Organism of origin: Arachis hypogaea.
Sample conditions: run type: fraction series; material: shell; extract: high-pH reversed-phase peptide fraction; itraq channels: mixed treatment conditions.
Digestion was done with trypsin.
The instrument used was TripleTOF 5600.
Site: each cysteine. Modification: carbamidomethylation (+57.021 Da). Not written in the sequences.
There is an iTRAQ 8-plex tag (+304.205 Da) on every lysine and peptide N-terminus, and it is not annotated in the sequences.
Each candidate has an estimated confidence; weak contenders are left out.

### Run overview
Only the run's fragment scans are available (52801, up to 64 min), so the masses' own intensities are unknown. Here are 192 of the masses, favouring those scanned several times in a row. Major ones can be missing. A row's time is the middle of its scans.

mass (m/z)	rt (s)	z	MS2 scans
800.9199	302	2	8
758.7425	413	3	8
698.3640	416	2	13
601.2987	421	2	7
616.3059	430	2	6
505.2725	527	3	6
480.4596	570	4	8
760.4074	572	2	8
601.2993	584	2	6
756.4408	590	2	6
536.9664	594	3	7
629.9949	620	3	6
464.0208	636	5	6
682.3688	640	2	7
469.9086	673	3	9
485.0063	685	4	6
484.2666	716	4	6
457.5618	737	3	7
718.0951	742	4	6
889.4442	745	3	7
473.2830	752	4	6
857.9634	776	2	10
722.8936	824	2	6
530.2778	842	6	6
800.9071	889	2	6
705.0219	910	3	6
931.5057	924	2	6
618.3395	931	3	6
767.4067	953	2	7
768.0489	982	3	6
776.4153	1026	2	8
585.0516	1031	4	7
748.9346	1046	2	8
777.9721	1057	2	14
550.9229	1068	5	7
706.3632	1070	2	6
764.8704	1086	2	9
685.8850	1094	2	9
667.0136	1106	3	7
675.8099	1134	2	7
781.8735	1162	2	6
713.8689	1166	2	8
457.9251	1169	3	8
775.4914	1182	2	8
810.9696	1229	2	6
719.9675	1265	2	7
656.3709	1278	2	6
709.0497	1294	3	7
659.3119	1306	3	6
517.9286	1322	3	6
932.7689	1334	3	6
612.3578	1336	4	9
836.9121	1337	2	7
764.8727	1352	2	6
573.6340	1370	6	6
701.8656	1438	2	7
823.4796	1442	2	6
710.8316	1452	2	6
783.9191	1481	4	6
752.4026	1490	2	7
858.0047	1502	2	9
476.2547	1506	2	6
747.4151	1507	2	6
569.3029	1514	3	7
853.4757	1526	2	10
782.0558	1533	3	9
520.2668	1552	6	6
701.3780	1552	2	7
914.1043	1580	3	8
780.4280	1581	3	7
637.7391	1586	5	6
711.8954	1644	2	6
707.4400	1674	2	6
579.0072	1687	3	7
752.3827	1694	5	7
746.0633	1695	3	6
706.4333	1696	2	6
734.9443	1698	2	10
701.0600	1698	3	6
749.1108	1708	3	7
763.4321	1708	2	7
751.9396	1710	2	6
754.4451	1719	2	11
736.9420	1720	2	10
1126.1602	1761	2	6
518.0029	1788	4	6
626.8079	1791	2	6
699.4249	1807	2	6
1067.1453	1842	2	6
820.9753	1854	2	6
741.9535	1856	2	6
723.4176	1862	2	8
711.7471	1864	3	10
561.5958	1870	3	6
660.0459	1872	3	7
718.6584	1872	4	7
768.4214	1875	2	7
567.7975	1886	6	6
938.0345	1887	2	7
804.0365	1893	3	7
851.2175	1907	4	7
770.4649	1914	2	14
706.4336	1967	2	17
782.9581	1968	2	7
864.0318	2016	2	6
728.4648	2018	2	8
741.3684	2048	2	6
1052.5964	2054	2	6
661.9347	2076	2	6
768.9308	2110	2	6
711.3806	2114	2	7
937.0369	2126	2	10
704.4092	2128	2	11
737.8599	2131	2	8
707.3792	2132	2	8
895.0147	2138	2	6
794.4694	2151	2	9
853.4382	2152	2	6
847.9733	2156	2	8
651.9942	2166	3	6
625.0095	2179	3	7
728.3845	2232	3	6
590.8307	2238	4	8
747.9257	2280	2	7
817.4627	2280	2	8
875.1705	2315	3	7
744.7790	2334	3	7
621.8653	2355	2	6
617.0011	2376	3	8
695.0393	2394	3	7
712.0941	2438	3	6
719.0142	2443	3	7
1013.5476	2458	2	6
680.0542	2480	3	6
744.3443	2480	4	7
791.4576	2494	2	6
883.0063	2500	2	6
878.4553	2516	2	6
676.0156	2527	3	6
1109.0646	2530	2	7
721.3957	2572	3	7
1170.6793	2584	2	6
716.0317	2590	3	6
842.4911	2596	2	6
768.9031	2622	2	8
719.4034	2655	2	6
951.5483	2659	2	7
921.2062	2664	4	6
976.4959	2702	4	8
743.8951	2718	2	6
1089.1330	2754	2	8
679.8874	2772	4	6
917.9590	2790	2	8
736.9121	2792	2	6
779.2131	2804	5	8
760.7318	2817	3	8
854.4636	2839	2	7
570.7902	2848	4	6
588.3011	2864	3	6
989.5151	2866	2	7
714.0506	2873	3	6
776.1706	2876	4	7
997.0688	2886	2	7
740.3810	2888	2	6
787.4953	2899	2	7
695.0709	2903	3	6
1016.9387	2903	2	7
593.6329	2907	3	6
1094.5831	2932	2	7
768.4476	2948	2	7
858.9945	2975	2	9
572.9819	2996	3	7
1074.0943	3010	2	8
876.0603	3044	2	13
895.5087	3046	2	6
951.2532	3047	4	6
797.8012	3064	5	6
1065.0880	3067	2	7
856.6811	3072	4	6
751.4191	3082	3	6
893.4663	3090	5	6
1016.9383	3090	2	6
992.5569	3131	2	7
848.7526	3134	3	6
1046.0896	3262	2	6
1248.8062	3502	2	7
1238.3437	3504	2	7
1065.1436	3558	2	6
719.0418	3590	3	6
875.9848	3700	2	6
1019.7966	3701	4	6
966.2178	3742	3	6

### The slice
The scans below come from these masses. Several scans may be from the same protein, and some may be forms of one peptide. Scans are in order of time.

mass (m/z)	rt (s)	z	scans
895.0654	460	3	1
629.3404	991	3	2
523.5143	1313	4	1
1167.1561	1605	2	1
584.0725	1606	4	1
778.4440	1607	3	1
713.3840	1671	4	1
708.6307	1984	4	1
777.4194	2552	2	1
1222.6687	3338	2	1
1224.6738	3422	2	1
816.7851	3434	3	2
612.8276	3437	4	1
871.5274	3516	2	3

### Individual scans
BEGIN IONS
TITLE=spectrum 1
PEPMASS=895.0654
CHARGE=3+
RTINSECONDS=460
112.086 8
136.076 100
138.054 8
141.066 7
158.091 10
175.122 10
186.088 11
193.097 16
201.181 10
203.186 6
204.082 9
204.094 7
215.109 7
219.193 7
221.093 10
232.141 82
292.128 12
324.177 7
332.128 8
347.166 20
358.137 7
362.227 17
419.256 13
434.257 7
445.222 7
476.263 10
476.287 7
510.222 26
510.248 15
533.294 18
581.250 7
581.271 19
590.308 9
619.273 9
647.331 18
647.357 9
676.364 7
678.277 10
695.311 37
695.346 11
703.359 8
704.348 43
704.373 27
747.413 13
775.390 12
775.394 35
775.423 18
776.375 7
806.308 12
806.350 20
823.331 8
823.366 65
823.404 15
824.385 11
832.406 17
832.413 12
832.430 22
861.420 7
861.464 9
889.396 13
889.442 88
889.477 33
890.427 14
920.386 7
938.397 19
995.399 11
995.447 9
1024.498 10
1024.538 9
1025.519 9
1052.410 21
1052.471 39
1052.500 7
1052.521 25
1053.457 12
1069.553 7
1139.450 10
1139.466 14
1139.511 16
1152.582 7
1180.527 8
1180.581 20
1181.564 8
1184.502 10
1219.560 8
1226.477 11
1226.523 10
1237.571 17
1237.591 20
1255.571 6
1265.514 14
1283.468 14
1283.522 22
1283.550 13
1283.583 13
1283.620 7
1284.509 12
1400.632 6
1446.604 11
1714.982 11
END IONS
Peak labels:
175.122	y1
232.141	y2
347.166	y3
510.222	y4
581.271	y5
695.311	y6
823.366	y7
938.397	y8
995.399	y9
1139.466	y11
1226.523	y12
1283.522	y13
1446.604	y14
419.256	b2
533.294	b4
647.331	b6
704.373	b7
775.394	b8
832.413	b9
889.442	b10
1052.500	b11
1180.581	b12
1237.591	b13
1400.632	b14
158.091	y1-NH3
678.277	y6-NH3
806.350	y7-NH3
920.386	y8-H2O
1265.514	y13-H2O
1219.560	b13-H2O
676.364	a7
889.396	prec-NH3+++
186.088	internal QG
193.097	internal GY-CO
221.093	internal GY
292.128	internal YQ
358.137	internal N[Deamidated]QN
112.086	imm R-NH3
136.076	imm Y
Suggested sequence: GGGGGGGAGGYQGYGSSGGN[Deamidated]QNAYDGR
Confidence: 0.98
Source protein: RRM domain-containing protein (Ahy_A09g043050, A0A445BHD0)

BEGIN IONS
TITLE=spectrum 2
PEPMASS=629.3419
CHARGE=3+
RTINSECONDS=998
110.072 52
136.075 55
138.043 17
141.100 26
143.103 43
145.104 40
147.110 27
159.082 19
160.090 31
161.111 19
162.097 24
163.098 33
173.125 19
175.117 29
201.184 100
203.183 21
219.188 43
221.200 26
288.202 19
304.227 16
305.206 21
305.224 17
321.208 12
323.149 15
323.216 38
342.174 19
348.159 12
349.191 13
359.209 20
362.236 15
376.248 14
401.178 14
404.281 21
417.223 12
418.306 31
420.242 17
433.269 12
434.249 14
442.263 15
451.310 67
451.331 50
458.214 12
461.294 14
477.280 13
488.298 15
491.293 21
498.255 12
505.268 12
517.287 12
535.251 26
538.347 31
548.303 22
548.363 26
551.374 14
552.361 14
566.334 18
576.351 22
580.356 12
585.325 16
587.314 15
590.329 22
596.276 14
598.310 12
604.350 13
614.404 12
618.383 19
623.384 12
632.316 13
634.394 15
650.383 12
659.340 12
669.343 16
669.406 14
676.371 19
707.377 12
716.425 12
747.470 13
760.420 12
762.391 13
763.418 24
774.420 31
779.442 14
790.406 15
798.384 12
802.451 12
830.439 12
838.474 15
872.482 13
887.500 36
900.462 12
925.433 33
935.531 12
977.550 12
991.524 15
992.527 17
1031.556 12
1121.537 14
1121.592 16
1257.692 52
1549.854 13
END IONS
Peak labels:
175.117	y1
288.202	y2
774.420	y7
887.500	y8
442.263	b1
900.462	b6
110.072	imm H
Suggested sequence: HLGCGAVLVSGNELR
Confidence: 0.90
Source protein: diaminopimelate decarboxylase (Ahy_B10g105507, A0A444X8L1)

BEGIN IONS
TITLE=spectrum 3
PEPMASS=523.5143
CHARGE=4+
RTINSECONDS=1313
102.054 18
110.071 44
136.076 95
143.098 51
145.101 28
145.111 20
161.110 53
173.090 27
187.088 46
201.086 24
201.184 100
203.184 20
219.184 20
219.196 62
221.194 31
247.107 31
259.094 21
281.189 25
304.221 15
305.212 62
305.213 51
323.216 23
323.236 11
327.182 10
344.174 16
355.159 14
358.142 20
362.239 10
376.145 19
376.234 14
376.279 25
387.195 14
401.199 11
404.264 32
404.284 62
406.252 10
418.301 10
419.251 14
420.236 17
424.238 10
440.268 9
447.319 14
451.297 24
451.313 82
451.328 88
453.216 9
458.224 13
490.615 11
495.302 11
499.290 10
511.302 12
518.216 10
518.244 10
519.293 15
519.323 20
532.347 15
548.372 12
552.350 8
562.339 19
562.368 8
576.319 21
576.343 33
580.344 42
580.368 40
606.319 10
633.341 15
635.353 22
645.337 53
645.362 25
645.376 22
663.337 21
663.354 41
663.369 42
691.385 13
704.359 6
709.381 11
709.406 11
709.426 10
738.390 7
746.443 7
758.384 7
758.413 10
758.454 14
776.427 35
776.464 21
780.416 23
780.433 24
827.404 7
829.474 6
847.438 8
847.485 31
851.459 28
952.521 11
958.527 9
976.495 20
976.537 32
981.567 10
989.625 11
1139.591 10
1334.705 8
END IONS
Peak labels: none made
Suggested sequence: no peptide assigned

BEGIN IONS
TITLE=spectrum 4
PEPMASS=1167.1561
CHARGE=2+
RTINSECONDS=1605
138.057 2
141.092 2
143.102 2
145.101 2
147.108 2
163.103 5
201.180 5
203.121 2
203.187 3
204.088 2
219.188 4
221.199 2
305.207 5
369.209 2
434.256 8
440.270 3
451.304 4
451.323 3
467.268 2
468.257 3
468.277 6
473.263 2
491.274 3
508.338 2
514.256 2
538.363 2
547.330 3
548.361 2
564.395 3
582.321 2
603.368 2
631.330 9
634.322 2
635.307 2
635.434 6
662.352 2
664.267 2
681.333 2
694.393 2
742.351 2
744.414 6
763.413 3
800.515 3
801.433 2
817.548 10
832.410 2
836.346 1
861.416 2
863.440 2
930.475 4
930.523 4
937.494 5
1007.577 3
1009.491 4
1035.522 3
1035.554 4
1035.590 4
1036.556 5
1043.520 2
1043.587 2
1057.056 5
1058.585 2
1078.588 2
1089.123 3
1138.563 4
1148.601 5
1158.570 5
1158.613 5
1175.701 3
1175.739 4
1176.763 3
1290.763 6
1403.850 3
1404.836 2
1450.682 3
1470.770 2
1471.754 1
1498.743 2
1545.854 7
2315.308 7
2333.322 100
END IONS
Peak labels:
817.548	y4
1175.739	y8
1290.763	y9
1403.850	y10
468.277	b1
631.330	b2
744.414	b3
801.433	b4
930.475	b5
1043.587	b6
1158.613	b7
800.515	y4-NH3
2333.322	prec
Suggested sequence: YYIGEIDASTVPLKR
Confidence: 0.99
Source protein: Cytochrome b5 heme-binding domain-containing protein (Ahy_A08g037941, A0A445BS87)

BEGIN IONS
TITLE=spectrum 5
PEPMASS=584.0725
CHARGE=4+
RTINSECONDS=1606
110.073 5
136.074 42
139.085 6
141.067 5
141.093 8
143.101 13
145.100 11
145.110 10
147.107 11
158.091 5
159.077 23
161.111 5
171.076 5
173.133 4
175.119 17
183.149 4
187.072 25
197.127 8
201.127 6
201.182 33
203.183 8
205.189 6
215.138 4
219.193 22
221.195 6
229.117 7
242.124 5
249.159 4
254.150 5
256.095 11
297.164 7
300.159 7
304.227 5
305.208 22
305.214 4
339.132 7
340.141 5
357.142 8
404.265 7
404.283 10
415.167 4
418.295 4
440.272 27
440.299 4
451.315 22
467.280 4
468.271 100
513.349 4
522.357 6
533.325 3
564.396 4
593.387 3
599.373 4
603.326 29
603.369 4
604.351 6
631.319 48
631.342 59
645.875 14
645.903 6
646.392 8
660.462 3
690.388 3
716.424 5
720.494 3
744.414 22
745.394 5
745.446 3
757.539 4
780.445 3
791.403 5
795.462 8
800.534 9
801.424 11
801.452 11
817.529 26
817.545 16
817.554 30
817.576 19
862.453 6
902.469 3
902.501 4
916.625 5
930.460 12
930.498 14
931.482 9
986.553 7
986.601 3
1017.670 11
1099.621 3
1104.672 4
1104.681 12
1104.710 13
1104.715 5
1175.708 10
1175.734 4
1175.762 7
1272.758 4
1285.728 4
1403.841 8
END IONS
The same neutral mass as scan 4, in a different charge state and at about the same time. Recurring here: that scan's b1, b2, b3, b4, y4, y8 and y10.
Peak labels:
175.119	y1
720.494	y3
817.554	y4
916.625	y5
1017.670	y6
1104.710	y7
1175.734	y8
1403.841	y10
795.462	y12++
468.271	b1
631.342	b2
744.414	b3
801.452	b4
930.498	b5
158.091	y1-NH3
800.534	y4-NH3
1272.758	y9-H2O
440.272	a1
716.424	a3
136.074	imm Y
305.214	cleaved tag
Suggested sequence: YYIGEIDASTVPLKR
Confidence: 0.99
Source protein: Cytochrome b5 heme-binding domain-containing protein (Ahy_A08g037941, A0A445BS87)

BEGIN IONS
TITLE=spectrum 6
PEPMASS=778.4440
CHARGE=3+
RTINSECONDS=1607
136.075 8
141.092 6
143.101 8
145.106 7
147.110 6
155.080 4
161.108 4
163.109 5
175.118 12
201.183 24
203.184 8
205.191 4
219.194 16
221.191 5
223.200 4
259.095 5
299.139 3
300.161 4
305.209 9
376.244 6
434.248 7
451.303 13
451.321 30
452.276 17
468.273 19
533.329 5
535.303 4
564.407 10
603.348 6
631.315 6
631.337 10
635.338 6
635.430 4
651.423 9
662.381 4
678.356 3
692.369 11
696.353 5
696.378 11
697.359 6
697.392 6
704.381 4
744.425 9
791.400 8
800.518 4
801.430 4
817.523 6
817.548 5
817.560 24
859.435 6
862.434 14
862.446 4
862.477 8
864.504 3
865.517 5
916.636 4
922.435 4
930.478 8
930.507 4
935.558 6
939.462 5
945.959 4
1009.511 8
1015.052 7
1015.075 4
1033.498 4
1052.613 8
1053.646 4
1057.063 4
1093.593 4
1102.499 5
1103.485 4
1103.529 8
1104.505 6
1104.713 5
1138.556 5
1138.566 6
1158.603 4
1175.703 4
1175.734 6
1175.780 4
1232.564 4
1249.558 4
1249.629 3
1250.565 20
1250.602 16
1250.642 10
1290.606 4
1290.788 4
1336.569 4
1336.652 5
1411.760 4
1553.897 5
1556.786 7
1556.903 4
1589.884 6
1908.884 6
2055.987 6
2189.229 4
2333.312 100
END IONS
Same neutral mass as scan 4, in a different charge state and at about the same time. Shared peaks include scan 4's b2, b3, b4, b5, b7, y4, y8 and y9.
Peak labels:
175.118	y1
817.560	y4
916.636	y5
1104.713	y7
1175.734	y8
1290.788	y9
468.273	b1
631.337	b2
744.425	b3
801.430	b4
930.478	b5
1158.603	b7
800.518	y4-NH3
603.348	a2
136.075	imm Y
Suggested sequence: YYIGEIDASTVPLKR
Confidence: 0.99
Source protein: Cytochrome b5 heme-binding domain-containing protein (Ahy_A08g037941, A0A445BS87)

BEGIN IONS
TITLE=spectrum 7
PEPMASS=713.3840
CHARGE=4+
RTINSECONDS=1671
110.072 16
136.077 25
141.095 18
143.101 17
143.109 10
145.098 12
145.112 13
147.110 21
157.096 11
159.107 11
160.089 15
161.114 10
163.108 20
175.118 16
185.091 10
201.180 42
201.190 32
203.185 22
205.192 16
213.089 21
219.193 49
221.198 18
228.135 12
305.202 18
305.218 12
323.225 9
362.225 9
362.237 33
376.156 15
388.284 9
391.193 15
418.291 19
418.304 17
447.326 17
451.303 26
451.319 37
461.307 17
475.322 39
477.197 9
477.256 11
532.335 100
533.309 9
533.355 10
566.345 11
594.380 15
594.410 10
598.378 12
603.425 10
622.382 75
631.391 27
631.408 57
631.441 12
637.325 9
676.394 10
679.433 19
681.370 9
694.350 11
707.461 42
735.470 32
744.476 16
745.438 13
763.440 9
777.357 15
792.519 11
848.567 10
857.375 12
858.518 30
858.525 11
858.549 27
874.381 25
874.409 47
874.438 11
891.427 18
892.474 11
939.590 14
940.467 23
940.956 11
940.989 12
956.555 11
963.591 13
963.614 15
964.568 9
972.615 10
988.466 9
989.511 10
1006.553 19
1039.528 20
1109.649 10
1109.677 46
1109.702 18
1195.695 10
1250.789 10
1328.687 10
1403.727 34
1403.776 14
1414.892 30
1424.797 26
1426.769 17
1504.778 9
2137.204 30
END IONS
Peak labels:
175.118	y1
391.193	y3
874.381	y8
1403.727	y10
1504.778	y11
940.467	y14++
418.291	b1
532.335	b2
631.408	b3
744.476	b4
858.525	b5
136.077	imm Y
Suggested sequence: INVINLPDYTPKPPSSDSER
Confidence: 0.99
Source protein: Glycosyltransferase (Ahy_B07g088939, A0A444YFZ0)

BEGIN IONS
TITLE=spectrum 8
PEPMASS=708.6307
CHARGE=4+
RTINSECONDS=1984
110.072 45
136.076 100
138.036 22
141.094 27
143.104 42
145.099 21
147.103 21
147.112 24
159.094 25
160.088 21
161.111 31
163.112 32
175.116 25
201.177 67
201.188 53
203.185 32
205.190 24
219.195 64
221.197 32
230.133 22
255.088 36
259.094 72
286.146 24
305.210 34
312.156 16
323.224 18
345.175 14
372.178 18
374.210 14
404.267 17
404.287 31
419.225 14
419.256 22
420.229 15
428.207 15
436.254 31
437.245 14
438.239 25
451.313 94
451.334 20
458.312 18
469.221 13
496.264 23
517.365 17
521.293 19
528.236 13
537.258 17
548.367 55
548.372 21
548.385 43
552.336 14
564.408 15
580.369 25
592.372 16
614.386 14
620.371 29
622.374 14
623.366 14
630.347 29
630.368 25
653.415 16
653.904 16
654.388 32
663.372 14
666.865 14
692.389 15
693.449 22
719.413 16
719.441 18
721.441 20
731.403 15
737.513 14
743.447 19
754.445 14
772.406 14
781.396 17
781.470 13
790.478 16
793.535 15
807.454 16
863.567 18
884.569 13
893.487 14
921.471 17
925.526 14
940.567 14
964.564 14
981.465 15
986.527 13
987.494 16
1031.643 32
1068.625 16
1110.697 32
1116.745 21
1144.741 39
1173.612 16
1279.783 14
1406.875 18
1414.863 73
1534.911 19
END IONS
Peak labels:
175.116	y1
458.312	y4
630.347	y6
743.447	y7
987.494	y9
1173.612	y11
404.287	b1
517.365	b2
666.865	b9++
772.406	b11-H2O++
110.072	imm H
136.076	imm Y
305.210	cleaved tag
Suggested sequence: VIVSSHNYQQTPSVEDLGDLVAR
Confidence: 0.90
Source protein: Aspergillus nuclease S1 (Ahy_B03g063310, A0A444ZWS7)

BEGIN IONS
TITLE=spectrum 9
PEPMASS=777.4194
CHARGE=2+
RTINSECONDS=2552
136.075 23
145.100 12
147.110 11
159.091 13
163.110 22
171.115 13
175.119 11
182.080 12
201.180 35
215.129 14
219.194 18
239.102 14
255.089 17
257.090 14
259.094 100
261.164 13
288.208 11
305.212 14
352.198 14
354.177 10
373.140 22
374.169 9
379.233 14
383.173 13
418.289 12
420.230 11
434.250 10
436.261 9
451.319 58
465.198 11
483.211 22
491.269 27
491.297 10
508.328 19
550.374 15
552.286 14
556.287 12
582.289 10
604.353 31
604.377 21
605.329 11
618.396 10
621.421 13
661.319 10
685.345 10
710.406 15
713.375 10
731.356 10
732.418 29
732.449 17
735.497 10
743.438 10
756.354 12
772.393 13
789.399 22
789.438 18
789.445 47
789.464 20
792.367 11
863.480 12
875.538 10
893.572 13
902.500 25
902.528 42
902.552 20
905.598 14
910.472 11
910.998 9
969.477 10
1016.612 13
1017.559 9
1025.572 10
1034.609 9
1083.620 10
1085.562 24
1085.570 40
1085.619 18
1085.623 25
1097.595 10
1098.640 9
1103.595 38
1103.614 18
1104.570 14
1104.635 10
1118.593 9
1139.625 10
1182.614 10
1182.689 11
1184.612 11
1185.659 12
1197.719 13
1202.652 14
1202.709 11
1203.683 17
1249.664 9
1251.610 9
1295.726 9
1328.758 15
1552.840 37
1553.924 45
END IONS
Peak labels:
182.080	y1
239.102	y2
491.269	b2
604.353	b3
732.418	b4
789.438	b5
902.528	b6
1103.595	b8
1202.652	b9
1085.570	b8-H2O
1185.659	b9-NH3
136.075	imm Y
305.212	cleaved tag
Suggested sequence: DALQGLNSVIGY
Confidence: 0.99
Source protein: diaminopimelate decarboxylase (Ahy_B10g105507, A0A444X8L1)

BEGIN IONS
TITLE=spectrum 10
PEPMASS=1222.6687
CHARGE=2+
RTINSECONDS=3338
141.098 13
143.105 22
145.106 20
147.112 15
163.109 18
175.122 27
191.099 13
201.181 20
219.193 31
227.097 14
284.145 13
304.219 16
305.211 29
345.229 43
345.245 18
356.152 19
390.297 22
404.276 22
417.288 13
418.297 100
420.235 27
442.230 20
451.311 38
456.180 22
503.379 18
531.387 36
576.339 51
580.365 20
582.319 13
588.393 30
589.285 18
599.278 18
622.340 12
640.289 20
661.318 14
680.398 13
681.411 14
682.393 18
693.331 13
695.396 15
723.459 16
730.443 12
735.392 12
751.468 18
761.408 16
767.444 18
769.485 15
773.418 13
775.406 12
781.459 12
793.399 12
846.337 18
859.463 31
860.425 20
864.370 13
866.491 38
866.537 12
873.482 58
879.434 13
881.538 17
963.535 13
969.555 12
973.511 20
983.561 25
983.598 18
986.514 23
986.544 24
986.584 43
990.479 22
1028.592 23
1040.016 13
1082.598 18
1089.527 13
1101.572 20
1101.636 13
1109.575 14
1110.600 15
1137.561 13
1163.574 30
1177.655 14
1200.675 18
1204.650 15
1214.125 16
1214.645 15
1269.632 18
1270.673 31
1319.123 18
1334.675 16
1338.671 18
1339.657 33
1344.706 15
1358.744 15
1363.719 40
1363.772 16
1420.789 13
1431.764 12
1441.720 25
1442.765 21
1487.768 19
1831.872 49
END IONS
Peak labels:
175.122	y1
345.229	y3
589.285	y5
773.418	y7
1101.572	y11
1200.675	y12
1363.719	y13
418.297	b1
531.387	b2
588.393	b3
751.468	b4
390.297	a1
503.379	a2
1214.125	prec-NH3++
305.211	cleaved tag
Suggested sequence: LIGYNTDYVGAISAIEDGLR
Confidence: 0.99
Source protein: Aspergillus nuclease S1 (Ahy_B03g063310, A0A444ZWS7)

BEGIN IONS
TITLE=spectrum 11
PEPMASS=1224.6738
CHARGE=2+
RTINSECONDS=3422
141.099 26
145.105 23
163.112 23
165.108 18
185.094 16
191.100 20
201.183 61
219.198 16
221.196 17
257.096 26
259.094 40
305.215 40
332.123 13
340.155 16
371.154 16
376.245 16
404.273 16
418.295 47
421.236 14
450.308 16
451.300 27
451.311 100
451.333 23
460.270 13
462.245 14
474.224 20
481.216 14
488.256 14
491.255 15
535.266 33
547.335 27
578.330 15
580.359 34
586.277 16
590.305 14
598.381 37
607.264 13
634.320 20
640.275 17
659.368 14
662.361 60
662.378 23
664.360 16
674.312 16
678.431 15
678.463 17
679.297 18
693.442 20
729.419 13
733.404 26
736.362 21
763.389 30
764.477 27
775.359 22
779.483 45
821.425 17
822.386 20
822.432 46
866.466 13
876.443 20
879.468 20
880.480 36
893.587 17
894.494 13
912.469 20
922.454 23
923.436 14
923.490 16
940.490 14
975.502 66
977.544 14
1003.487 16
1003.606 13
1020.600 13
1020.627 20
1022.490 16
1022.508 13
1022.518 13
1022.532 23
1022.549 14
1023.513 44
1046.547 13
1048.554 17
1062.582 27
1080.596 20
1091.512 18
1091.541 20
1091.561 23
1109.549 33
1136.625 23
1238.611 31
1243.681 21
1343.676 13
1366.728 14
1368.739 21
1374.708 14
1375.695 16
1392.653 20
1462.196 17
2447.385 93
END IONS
Peak labels:
451.311	y1
580.359	y2
693.442	y3
764.477	y4
418.295	b1
547.335	b2
662.361	b3
733.404	b4
880.480	b5
1080.596	b7
1062.582	b7-H2O
Suggested sequence: LEDAFSLYEQAIAIEK
Confidence: 0.99
Source protein: Suppressor of forked domain-containing protein (Ahy_A06g027801, A0A445CPT5)

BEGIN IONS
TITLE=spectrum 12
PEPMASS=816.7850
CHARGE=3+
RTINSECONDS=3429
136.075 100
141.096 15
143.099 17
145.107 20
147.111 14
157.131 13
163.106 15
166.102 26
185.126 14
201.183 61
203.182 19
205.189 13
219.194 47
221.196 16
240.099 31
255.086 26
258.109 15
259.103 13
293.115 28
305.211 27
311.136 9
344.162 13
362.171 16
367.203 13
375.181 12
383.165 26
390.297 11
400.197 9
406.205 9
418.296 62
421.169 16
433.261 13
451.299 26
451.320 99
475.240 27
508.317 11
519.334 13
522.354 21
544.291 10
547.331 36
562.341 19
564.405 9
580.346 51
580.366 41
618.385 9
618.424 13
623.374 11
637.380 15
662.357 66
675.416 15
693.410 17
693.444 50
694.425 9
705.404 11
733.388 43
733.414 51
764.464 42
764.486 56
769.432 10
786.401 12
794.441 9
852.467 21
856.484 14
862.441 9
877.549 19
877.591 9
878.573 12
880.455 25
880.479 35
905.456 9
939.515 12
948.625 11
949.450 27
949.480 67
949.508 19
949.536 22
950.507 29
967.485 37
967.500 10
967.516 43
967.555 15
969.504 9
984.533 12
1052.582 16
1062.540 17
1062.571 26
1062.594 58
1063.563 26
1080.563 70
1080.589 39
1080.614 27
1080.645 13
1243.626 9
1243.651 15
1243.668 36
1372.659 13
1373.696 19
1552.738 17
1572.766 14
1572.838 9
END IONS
Same neutral mass as scan 11, in a different charge state and at about the same time. Recurring here: scan 11's b3, b4, b5, b7, y1, y2, y3 and y4.
Peak labels:
451.320	y1
580.366	y2
693.444	y3
764.486	y4
877.549	y5
418.296	b1
547.331	b2
662.357	b3
733.414	b4
880.479	b5
967.500	b6
1080.589	b7
1243.651	b8
562.341	y2-H2O
949.480	b6-H2O
1062.571	b7-H2O
390.297	a1
705.404	a4
939.515	a6
421.169	internal YEQ
136.075	imm Y
305.211	cleaved tag
Suggested sequence: LEDAFSLYEQAIAIEK
Confidence: 0.99
Source protein: Suppressor of forked domain-containing protein (Ahy_A06g027801, A0A445CPT5)

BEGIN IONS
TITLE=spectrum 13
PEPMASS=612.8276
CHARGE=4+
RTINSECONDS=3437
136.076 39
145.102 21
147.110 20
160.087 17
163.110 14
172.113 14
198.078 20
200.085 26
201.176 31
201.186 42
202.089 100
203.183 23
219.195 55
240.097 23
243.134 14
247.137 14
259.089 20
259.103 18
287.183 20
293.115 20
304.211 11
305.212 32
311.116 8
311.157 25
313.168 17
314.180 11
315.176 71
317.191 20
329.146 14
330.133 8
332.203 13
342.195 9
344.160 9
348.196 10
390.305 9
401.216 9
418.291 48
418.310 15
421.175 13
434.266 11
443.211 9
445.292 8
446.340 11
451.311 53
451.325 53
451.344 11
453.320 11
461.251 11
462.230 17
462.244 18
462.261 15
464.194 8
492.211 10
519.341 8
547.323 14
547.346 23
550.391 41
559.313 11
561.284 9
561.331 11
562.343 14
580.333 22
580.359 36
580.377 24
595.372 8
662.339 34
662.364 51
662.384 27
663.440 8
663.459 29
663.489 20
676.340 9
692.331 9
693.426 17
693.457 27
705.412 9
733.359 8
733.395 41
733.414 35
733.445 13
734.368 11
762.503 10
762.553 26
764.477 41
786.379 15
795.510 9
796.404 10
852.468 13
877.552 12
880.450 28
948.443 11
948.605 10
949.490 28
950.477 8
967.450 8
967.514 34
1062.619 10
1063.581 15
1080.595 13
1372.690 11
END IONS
The same neutral mass as scan 11, at another charge and at about the same time. Shared peaks include scan 11's b1, b2, b3, b4, b7, y2, y3 and y4.
Peak labels:
451.325	y1
580.359	y2
693.457	y3
764.477	y4
877.552	y5
948.605	y6
418.291	b1
547.346	b2
662.364	b3
733.395	b4
967.514	b6
1080.595	b7
1372.690	b9
562.343	y2-H2O
949.490	b6-H2O
390.305	a1
519.341	a2
329.146	internal EQA
492.211	internal YEQA
136.076	imm Y
305.212	cleaved tag
Suggested sequence: LEDAFSLYEQAIAIEK
Confidence: 0.99
Source protein: Suppressor of forked domain-containing protein (Ahy_A06g027801, A0A445CPT5)

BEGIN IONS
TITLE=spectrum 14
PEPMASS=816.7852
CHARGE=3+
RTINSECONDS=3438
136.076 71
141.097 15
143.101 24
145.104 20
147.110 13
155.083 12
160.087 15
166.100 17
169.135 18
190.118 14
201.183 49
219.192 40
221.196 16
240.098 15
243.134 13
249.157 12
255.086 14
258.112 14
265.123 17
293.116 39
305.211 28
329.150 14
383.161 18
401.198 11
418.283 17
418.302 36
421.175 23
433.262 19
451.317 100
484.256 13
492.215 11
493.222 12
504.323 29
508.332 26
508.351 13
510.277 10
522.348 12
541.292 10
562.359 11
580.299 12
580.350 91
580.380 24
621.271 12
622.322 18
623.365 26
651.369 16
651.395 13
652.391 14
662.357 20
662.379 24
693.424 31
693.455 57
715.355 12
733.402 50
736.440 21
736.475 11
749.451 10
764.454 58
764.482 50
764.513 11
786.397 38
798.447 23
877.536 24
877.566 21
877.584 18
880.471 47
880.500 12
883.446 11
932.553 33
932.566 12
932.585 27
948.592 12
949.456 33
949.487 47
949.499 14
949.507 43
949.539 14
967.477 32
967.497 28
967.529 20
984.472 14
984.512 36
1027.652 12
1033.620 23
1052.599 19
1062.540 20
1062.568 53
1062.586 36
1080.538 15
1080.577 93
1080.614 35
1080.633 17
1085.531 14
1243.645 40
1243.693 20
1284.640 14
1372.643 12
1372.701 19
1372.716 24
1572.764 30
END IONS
The same precursor as scan 12 and at about the same time. The peaks in common include that scan's b5, b6, b7, b8, y1, y3, y4 and y5.
Peak labels:
451.317	y1
580.350	y2
693.455	y3
764.482	y4
877.566	y5
948.592	y6
418.302	b1
662.357	b3
733.402	b4
880.471	b5
967.497	b6
1080.577	b7
1243.645	b8
1372.701	b9
562.359	y2-H2O
949.499	b6-H2O
1062.586	b7-H2O
136.076	imm Y
305.211	cleaved tag
Suggested sequence: LEDAFSLYEQAIAIEK
Confidence: 0.99
Source protein: Suppressor of forked domain-containing protein (Ahy_A06g027801, A0A445CPT5)
Further peaks fit a co-eluting peptide: QAFFGETQAEGGFDANVVATANILESATPVIDGK (5+), giving y3 623.365, b4 798.447, y6 932.566, b6 984.512, y7 1033.620

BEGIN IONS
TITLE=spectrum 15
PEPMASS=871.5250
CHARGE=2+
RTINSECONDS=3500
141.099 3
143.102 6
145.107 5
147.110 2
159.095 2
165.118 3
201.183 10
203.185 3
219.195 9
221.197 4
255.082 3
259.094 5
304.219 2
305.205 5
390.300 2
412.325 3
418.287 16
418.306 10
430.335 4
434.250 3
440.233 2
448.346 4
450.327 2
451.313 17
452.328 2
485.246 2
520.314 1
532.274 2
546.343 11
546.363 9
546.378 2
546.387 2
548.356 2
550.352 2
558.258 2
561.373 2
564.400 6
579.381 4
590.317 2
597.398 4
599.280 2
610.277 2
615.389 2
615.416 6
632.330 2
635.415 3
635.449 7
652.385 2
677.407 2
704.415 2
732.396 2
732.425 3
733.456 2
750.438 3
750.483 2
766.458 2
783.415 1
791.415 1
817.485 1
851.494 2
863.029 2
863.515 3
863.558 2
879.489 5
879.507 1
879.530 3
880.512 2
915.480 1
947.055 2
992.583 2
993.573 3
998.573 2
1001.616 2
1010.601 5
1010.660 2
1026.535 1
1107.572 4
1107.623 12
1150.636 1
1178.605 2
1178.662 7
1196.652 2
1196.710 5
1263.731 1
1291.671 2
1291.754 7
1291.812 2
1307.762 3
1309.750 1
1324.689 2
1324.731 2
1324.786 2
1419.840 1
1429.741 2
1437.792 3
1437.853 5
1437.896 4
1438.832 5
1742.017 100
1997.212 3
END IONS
Peak labels:
451.313	y1
564.400	y2
635.449	y3
750.483	y4
863.558	y5
1010.601	y6
1196.710	y7
1324.731	y8
418.306	b1
546.363	b2
732.425	b3
879.507	b4
992.583	b5
1107.623	b6
1178.662	b7
1291.754	b8
733.456	y4-NH3
993.573	y6-NH3
1307.762	y8-NH3
390.300	a1
863.029	prec-NH3++
159.095	imm W
Suggested sequence: LQWFLDAIK
Confidence: 0.99
Source protein: diaminopimelate decarboxylase (Ahy_B10g105507, A0A444X8L1)

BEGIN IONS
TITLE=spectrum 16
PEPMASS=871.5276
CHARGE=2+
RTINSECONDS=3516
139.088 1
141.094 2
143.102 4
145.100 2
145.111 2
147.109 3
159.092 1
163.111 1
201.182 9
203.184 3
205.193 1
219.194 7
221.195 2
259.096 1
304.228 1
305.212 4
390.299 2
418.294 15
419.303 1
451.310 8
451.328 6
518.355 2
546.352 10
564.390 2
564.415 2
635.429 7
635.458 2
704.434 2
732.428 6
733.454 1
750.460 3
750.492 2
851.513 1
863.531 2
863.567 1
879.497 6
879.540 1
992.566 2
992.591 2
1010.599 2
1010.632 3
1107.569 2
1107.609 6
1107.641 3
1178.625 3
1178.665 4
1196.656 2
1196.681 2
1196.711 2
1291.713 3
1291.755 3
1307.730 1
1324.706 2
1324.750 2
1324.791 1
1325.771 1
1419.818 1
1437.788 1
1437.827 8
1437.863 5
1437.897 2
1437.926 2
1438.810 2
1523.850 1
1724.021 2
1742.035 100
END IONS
Same precursor as scan 15 and at about the same time. The peaks in common include that scan's b5, b6, b7, b8, y1, y5, y7 and y8.
Peak labels:
451.310	y1
635.429	y3
750.460	y4
863.567	y5
1010.632	y6
1196.711	y7
1324.750	y8
418.294	b1
546.352	b2
732.428	b3
879.497	b4
992.591	b5
1107.609	b6
1178.665	b7
1291.755	b8
1307.730	y8-NH3
390.299	a1
518.355	a2
704.434	a3
1742.035	prec
159.092	imm W
305.212	cleaved tag
Suggested sequence: LQWFLDAIK
Confidence: 0.99
Source protein: diaminopimelate decarboxylase (Ahy_B10g105507, A0A444X8L1)

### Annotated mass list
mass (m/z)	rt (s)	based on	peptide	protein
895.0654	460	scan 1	GGGGGGGAGGYQGYGSSGGN[Deamidated]QNAYDGR	RRM domain-containing protein (A0A445BHD0)
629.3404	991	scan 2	HLGCGAVLVSGNELR	diaminopimelate decarboxylase (A0A444X8L1)
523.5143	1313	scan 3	not assigned	-
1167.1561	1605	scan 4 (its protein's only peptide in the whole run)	YYIGEIDASTVPLKR	Cytochrome b5 heme-binding domain-containing protein (A0A445BS87) (rests on one peptide)
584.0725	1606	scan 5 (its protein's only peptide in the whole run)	YYIGEIDASTVPLKR	Cytochrome b5 heme-binding domain-containing protein (A0A445BS87) (rests on one peptide)
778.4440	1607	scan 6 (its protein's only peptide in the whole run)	YYIGEIDASTVPLKR	Cytochrome b5 heme-binding domain-containing protein (A0A445BS87) (rests on one peptide)
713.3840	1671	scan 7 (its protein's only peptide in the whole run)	INVINLPDYTPKPPSSDSER	Glycosyltransferase (A0A444YFZ0) (rests on one peptide)
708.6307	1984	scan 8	VIVSSHNYQQTPSVEDLGDLVAR	Aspergillus nuclease S1 (A0A444ZWS7)
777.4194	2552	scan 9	DALQGLNSVIGY	diaminopimelate decarboxylase (A0A444X8L1)
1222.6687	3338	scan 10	LIGYNTDYVGAISAIEDGLR	Aspergillus nuclease S1 (A0A444ZWS7)
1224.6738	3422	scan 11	LEDAFSLYEQAIAIEK	Suppressor of forked domain-containing protein (A0A445CPT5)
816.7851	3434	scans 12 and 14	LEDAFSLYEQAIAIEK	Suppressor of forked domain-containing protein (A0A445CPT5)
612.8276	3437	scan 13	LEDAFSLYEQAIAIEK	Suppressor of forked domain-containing protein (A0A445CPT5)
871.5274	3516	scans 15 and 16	LQWFLDAIK	diaminopimelate decarboxylase (A0A444X8L1)

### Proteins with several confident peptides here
- Scans 2, 9, 15 and 16: 3 peptides of diaminopimelate decarboxylase (Ahy_B10g105507, A0A444X8L1). These scans cover residues 114-125, 141-155 and 248-256 of its 490 residues.
- Scans 8 and 10: 2 peptides of Aspergillus nuclease S1 (Ahy_B03g063310, A0A444ZWS7). These scans cover residues 138-160 and 346-365 of its 843 residues.